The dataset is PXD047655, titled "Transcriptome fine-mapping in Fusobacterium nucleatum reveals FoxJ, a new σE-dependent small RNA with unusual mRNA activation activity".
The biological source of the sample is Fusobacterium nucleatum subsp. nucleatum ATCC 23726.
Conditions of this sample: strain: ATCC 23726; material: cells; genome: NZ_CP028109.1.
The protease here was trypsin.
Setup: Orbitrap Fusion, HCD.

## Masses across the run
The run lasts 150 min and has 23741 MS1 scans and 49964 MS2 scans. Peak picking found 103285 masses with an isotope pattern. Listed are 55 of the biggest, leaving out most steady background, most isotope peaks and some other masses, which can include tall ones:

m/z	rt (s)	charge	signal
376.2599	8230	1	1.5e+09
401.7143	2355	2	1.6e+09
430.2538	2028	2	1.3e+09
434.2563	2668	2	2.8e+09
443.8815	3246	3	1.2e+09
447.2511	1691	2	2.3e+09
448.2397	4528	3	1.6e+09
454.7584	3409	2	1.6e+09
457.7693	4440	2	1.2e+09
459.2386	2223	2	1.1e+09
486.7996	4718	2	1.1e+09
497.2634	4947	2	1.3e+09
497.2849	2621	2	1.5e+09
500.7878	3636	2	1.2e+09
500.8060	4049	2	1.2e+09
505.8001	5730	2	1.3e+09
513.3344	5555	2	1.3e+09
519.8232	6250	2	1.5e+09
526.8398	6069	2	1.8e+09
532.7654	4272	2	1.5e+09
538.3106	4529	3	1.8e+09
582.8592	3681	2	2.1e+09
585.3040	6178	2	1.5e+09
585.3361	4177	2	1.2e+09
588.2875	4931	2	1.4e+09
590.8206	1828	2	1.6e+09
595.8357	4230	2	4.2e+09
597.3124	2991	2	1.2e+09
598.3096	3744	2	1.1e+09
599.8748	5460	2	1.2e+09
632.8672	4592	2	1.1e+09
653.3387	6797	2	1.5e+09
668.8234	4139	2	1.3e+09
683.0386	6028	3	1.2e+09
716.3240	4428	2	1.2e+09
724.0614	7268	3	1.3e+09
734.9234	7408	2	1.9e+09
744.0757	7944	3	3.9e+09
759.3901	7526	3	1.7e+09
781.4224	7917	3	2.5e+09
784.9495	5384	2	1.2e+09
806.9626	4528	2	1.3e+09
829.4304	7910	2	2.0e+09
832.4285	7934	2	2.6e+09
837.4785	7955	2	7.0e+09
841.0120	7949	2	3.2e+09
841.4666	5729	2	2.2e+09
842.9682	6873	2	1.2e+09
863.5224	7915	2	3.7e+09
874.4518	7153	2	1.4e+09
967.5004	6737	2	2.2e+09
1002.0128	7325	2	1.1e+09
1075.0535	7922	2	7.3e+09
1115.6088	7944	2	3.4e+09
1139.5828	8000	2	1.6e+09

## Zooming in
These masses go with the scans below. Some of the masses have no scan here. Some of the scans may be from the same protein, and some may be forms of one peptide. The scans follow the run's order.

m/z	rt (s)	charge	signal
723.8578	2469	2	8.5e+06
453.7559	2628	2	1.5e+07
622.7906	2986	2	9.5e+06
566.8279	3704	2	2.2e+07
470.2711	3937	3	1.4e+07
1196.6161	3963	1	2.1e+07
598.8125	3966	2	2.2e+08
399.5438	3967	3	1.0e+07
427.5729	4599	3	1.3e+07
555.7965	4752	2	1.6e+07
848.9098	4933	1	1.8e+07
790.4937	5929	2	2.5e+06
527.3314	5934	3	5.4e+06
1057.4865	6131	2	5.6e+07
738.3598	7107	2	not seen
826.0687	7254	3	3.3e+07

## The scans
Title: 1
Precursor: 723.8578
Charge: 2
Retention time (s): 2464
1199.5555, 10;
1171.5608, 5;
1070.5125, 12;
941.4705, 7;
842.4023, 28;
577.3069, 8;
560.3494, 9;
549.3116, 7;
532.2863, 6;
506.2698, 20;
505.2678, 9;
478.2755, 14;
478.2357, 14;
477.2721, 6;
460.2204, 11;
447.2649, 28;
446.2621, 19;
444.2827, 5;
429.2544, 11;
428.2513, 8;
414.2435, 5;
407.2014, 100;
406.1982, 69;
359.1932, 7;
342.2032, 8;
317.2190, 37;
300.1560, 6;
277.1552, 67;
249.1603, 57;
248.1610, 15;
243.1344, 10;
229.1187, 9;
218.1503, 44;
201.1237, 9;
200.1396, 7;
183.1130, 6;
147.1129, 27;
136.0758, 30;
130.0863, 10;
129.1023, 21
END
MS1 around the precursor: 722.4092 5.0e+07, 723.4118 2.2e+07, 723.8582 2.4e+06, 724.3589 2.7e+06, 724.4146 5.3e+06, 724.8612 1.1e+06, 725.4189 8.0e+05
Proposed peptide: ARQEELDVEETK
Conf.: possible, 45%
Lower-ranked matches: ARQEEIDVEETK - possible, 45%
I/L variants: identical fragment masses.
Source protein: Lipoprotein (HMPREF0397_1641, D5REK6)
Interpreted peaks (best match): 129.10 y1-H2O, 130.09 y1-NH3, 147.11 y1, 248.16 y2, 359.19 y3-H2O, 842.40 b7, 941.47 b8, 1070.51 b9, 1171.56 a10, 1199.56 b10

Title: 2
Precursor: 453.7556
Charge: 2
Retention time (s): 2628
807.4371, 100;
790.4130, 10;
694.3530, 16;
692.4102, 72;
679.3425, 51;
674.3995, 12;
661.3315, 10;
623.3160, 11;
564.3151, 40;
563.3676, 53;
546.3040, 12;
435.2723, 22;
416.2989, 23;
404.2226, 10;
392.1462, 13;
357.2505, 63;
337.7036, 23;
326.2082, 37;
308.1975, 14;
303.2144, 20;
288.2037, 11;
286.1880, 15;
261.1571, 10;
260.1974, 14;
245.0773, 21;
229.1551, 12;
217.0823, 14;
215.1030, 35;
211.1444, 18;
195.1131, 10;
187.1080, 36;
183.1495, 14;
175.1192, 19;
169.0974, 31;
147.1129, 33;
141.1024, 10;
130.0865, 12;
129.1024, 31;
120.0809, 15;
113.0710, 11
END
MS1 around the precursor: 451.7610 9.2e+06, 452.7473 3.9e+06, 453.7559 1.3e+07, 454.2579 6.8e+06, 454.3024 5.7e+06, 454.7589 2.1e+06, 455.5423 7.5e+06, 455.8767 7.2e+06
Proposed peptide: VDEFLRK
Conf.: confident, 99%
Source protein: Uncharacterized protein (HMPREF0397_1125, D5RD40)
Interpreted peaks: 120.08 imm(F), 129.10 y1-H2O, 130.09 y1-NH3, 147.11 y1, 187.11 a2, 215.10 b2, 217.08 int DE-CO, 245.08 int DE, 286.19 y2-NH3, 303.21 y2, 337.70 y5-H2O++, 392.15 int DEF, 404.22 y6++, 416.30 y3, 546.30 int EFLR, 563.37 y4, 674.40 y5-H2O, 692.41 y5, 790.41 y6-NH3, 807.44 y6

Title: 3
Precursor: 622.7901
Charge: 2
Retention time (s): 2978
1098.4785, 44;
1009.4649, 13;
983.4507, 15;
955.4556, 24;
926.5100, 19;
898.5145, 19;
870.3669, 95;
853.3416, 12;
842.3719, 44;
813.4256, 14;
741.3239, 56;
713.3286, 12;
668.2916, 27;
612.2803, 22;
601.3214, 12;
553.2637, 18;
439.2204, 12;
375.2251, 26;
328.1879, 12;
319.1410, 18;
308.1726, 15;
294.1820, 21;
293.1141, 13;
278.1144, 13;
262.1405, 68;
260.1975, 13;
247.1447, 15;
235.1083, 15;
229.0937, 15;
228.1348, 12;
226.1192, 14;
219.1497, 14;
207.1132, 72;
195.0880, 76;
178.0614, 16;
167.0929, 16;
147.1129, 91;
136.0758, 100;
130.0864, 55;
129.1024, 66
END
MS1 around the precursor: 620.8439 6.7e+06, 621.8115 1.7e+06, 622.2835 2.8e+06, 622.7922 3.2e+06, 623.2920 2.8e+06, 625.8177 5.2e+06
Proposed peptide: REYYEELDK
Conf.: probable, 90%
Source protein: Lipoprotein (HMPREF0397_1641, D5REK6)
Interpreted peaks: 129.10 y1-H2O, 130.09 y1-NH3, 136.08 imm(Y), 147.11 y1, 262.14 y2, 293.11 int EY, 375.23 y3, 612.28 b4, 713.33 a5, 741.32 b5, 842.37 a6, 853.34 b6-NH3, 870.37 b6, 955.46 a7, 983.45 b7, 1098.48 b8

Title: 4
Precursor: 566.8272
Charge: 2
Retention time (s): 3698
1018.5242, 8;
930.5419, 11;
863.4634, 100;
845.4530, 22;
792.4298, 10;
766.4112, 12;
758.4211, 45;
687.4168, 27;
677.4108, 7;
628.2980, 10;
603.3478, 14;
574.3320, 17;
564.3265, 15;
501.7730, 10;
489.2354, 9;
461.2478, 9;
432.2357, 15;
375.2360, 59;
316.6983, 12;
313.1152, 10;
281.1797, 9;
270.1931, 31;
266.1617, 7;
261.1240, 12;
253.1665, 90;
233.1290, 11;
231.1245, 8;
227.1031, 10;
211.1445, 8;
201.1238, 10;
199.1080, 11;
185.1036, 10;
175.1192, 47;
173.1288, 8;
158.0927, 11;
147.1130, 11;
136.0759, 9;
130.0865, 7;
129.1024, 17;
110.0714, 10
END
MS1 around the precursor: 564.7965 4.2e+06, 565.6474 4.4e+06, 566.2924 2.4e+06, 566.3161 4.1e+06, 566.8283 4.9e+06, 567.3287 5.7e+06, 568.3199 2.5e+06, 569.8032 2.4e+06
Proposed peptide: LRPYIDSIR
Conf.: confident, 99%
Source protein: 2-C-methyl-D-erythritol 2,4-cyclodiphosphate synthase (ispF, D5RFR2)
Interpreted peaks: 136.08 imm(Y), 158.09 y1-NH3, 173.13 int SI-CO, 175.12 y1, 201.12 int SI, 233.13 int PY-CO, 253.17 b2-NH3, 261.12 int PY, 270.19 b2, 375.24 y3, 432.24 y7++, 489.24 int PYID, 501.77 y8-NH3++, 603.35 y5, 758.42 b6, 766.41 y6, 845.45 b7, 863.46 y7
Probably mixed in: KHLNALPETSNVMLK (3+, m/z 565.65): 147.11 y1, 266.16 b2, 564.33 b5, 677.41 b6, 792.43 y7, 1018.52 y9

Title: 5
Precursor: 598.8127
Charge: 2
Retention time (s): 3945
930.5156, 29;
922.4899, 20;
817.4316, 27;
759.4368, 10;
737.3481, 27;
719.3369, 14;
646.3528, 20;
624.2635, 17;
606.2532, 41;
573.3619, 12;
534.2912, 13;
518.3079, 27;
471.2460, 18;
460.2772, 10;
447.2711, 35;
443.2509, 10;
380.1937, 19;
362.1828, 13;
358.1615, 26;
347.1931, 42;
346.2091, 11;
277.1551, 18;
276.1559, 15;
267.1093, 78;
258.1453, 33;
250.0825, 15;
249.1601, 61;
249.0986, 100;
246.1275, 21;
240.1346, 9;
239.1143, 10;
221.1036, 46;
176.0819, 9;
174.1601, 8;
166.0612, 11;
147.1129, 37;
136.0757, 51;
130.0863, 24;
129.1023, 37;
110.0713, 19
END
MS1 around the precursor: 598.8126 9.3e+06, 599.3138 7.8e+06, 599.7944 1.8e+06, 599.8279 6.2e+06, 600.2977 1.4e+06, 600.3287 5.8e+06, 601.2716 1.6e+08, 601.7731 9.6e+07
Proposed peptide: EHIEDLIAEK
Conf.: confident, 99%
Source protein: Uncharacterized protein (HMPREF0397_1125, D5RD40)
Interpreted peaks: 110.07 imm(H), 129.10 y1-H2O, 130.09 y1-NH3, 147.11 y1, 239.11 a2, 249.10 b2-H2O, 258.15 y2-H2O, 267.11 b2, 276.16 y2, 347.19 y3, 358.16 int IED, 362.18 b3-H2O, 380.19 b3, 443.25 y4-NH3, 460.28 y4, 471.25 int IEDL, 534.29 y9++, 573.36 y5, 606.25 b5-H2O, 624.26 b5, 719.34 b6-H2O, 737.35 b6, 817.43 y7, 930.52 y8

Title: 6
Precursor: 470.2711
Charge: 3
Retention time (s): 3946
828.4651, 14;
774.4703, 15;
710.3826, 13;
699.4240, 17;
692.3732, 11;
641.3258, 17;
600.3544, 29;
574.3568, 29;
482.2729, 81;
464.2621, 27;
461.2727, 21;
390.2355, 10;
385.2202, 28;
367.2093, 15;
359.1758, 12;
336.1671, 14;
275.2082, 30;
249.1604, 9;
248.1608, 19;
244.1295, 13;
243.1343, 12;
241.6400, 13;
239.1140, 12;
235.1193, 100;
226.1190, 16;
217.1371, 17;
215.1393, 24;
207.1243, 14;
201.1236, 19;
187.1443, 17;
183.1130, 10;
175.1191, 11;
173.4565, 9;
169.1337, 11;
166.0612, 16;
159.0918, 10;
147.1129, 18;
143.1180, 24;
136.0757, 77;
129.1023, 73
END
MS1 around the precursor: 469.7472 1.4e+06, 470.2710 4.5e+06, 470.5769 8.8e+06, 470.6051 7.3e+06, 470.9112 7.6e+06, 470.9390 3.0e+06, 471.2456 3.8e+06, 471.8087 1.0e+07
Proposed peptide: KLMLGGVEVPHTK
Conf.: confident, 99%
Source protein: 2-C-methyl-D-erythritol 2,4-cyclodiphosphate synthase (ispF, D5RFR2)
Interpreted peaks: 129.10 y1-H2O, 147.11 y1, 241.64 y4++, 248.16 y2, 336.17 int PHT, 359.18 int MLGG, 367.21 y3-H2O, 385.22 y3, 464.26 y4-H2O, 482.27 y4, 600.35 b6, 692.37 y6-H2O, 699.42 b7, 710.38 y6, 828.47 b8
Probably mixed in: LEDDYSILADKK (3+, m/z 470.58): 243.13 b2, 275.21 y2, 390.24 y3, 461.27 y4, 574.36 y5, 774.47 y7

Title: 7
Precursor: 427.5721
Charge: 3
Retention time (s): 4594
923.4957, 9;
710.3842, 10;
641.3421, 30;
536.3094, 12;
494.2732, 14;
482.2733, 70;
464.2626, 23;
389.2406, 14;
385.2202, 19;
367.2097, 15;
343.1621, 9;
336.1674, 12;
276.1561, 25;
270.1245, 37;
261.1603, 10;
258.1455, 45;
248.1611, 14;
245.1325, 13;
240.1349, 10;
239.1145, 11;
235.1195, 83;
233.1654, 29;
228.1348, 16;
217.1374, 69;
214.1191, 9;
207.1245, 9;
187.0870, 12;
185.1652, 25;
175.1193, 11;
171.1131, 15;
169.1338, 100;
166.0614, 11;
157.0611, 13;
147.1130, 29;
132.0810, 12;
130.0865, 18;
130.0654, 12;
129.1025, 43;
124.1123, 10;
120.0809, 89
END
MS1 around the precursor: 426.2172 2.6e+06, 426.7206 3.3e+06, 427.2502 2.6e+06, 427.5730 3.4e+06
Compared with scan 6, the neutral mass is about 128.10 Da lighter. The peaks in common include that scan's y1, y2, y3, y4 and y6.
Proposed peptide: LMLGGVEVPHTK
Conf.: confident, 99%
Source protein: 2-C-methyl-D-erythritol 2,4-cyclodiphosphate synthase (ispF, D5RFR2)
Interpreted peaks: 129.10 y1-H2O, 130.09 y1-NH3, 147.11 y1, 214.12 int GGV, 217.14 a2, 228.13 int LGG, 245.13 b2, 248.16 y2, 336.17 int PHT, 343.16 int GGVE, 367.21 y3-H2O, 385.22 y3, 464.26 y4-H2O, 482.27 y4, 710.38 y6, 923.50 y9

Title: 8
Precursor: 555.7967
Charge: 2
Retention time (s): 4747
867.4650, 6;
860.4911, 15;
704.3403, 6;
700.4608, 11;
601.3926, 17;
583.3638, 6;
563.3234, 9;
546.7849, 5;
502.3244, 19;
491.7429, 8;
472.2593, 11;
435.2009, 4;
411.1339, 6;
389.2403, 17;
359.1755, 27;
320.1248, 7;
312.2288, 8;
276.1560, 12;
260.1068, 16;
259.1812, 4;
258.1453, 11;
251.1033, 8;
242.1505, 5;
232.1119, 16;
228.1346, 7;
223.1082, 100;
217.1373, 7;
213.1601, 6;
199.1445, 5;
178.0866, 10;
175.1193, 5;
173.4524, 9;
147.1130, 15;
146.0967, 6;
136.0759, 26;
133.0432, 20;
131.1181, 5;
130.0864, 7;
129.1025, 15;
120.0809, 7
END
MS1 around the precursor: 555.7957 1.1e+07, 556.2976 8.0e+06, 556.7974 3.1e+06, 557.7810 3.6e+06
Proposed peptide: SYC(cam)VVLLEK
Conf.: confident, 99%
Source protein: 2-C-methyl-D-erythritol 2,4-cyclodiphosphate synthase (ispF, D5RFR2)
Interpreted peaks: 129.10 y1-H2O, 130.09 y1-NH3, 133.04 imm(C(cam)), 136.08 imm(Y), 147.11 y1, 199.14 int VV, 213.16 int VL, 223.11 a2, 232.11 int C(cam)V-CO, 251.10 b2, 258.15 y2-H2O, 260.11 int C(cam)V, 276.16 y2, 312.23 int VVL, 359.18 int C(cam)VV, 389.24 y3, 411.13 b3, 472.26 int C(cam)VVL, 502.32 y4, 601.39 y5, 700.46 y6, 704.34 b6-H2O, 860.49 y7

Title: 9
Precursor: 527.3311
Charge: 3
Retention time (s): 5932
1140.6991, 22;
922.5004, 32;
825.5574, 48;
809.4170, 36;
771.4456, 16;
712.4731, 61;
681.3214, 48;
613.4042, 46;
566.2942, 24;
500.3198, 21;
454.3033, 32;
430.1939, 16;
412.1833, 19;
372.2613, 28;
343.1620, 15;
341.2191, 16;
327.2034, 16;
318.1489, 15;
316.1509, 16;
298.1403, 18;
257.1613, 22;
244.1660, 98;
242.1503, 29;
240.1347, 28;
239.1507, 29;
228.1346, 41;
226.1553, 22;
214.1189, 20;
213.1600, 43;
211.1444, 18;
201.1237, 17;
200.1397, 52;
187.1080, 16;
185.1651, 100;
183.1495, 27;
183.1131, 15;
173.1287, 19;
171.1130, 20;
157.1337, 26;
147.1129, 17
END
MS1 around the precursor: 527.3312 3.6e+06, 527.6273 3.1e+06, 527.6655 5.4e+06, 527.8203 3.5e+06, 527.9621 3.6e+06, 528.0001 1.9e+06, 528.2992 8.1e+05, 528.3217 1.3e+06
Proposed peptide: IVNLDSIIVIQKPK
Conf.: confident, 99%
Source protein: 2-C-methyl-D-erythritol 2,4-cyclodiphosphate synthase (ispF, D5RFR2)
Interpreted peaks: 147.11 y1, 173.13 int SI-CO, 183.11 int SI-H2O, 185.17 a2, 200.14 int NL-CO, 201.12 int SI, 213.16 b2, 214.12 int VN, 226.16 y2-H2O, 228.13 int NL, 242.15 y4-NH3++, 244.17 y2, 257.16 int QK, 298.14 int LDS-H2O, 316.15 int LDS, 327.20 b3, 341.22 int VIQ, 343.16 int NLD, 372.26 y3, 430.19 int NLDS, 454.30 int IVIQ, 500.32 y4, 613.40 y5, 712.47 y6, 825.56 y7, 1140.70 y10
Probably mixed in: TPLFTVLKDEYVR (3+, m/z 527.63): 566.29 y4, 681.32 y5, 809.42 y6, 922.50 y7

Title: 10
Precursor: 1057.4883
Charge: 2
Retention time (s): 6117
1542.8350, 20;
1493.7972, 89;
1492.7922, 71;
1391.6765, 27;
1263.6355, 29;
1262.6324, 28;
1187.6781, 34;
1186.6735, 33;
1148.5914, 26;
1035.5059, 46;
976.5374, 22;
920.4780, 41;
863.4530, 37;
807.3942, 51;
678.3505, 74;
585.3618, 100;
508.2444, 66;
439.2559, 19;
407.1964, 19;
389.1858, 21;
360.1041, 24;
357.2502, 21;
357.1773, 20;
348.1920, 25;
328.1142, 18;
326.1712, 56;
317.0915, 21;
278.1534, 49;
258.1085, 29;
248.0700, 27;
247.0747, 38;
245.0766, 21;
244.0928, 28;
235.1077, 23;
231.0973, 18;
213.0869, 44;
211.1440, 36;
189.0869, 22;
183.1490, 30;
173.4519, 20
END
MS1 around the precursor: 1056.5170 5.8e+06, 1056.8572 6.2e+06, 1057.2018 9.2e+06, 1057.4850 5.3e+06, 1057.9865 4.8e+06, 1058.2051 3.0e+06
Proposed peptide: TSSC(cam)SSLENLDIEGLTEMK
Conf.: confident, 99%
Source protein: Uncharacterized protein (HMPREF0397_1125, D5RD40)
Interpreted peaks: 189.09 b2, 258.11 b3-H2O, 278.15 y2, 357.18 int LEN, 389.19 y3-H2O, 407.20 y3, 508.24 y4, 678.35 y6, 807.39 y7, 920.48 y8, 1035.51 y9, 1148.59 y10, 1262.63 y11, 1263.64 y11 M+1, 1391.68 y12

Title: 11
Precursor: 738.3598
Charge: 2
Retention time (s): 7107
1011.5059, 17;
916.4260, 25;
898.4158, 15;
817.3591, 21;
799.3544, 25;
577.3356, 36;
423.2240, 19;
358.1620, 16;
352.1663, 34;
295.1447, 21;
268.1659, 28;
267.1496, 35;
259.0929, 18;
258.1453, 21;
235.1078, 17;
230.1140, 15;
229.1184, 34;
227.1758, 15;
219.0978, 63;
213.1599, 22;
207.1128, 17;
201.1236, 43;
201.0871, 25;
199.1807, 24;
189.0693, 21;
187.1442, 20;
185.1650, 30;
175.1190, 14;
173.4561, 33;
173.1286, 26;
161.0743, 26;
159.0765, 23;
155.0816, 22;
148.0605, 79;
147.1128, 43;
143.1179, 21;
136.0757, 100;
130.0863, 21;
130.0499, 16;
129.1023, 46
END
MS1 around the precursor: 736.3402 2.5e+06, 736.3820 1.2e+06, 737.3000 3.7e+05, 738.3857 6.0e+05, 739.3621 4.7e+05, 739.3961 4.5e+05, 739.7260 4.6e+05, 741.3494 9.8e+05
Proposed peptide: SAAESIEEVIVEAE
Conf.: probable, 90%
Source protein: Uncharacterized protein (HMPREF0397_1125, D5RD40)
Interpreted peaks: 130.05 y1-H2O, 148.06 y1, 159.08 b2, 201.09 y2-H2O, 219.10 y2, 230.11 b3, 358.16 int EEV, 799.35 b8-H2O, 817.36 b8, 898.42 b9-H2O, 916.43 b9, 1011.51 b10-H2O

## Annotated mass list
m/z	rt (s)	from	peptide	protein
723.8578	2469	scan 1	ARQEELDVEETK (I or L uncertain)	Lipoprotein (D5REK6)
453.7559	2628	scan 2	VDEFLRK	Uncharacterized protein (D5RD40)
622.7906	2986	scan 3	REYYEELDK	Lipoprotein (D5REK6)
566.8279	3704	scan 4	LRPYIDSIR	ispF
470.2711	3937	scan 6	KLMLGGVEVPHTK	ispF
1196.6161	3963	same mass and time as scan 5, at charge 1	EHIEDLIAEK	Uncharacterized protein (D5RD40)
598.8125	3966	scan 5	EHIEDLIAEK	Uncharacterized protein (D5RD40)
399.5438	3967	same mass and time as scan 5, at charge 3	EHIEDLIAEK	Uncharacterized protein (D5RD40)
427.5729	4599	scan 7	LMLGGVEVPHTK	ispF
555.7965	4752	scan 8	SYC(cam)VVLLEK	ispF
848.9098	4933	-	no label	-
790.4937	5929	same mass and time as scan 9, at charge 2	IVNLDSIIVIQKPK	ispF
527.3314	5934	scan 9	IVNLDSIIVIQKPK	ispF
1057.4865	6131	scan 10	TSSC(cam)SSLENLDIEGLTEMK	Uncharacterized protein (D5RD40)
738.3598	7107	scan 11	SAAESIEEVIVEAE	Uncharacterized protein (D5RD40)
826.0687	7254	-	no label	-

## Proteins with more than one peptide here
- Scans 1 and 3: 2 peptides of Lipoprotein (HMPREF0397_1641, D5REK6). These scans cover residues 42-50 and 105-116 of its 130 residues.
- Scans 2, 5, 10 and 11: 4 peptides of Uncharacterized protein (HMPREF0397_1125, D5RD40). These scans cover residues 35-41 and 48-90 of its 90 residues.
- Scans 4, 6, 7, 8 and 9: 5 peptides of 2-C-methyl-D-erythritol 2,4-cyclodiphosphate synthase (ispF, D5RFR2). These scans cover residues 18-30, 92-114 and 149-157 of its 164 residues.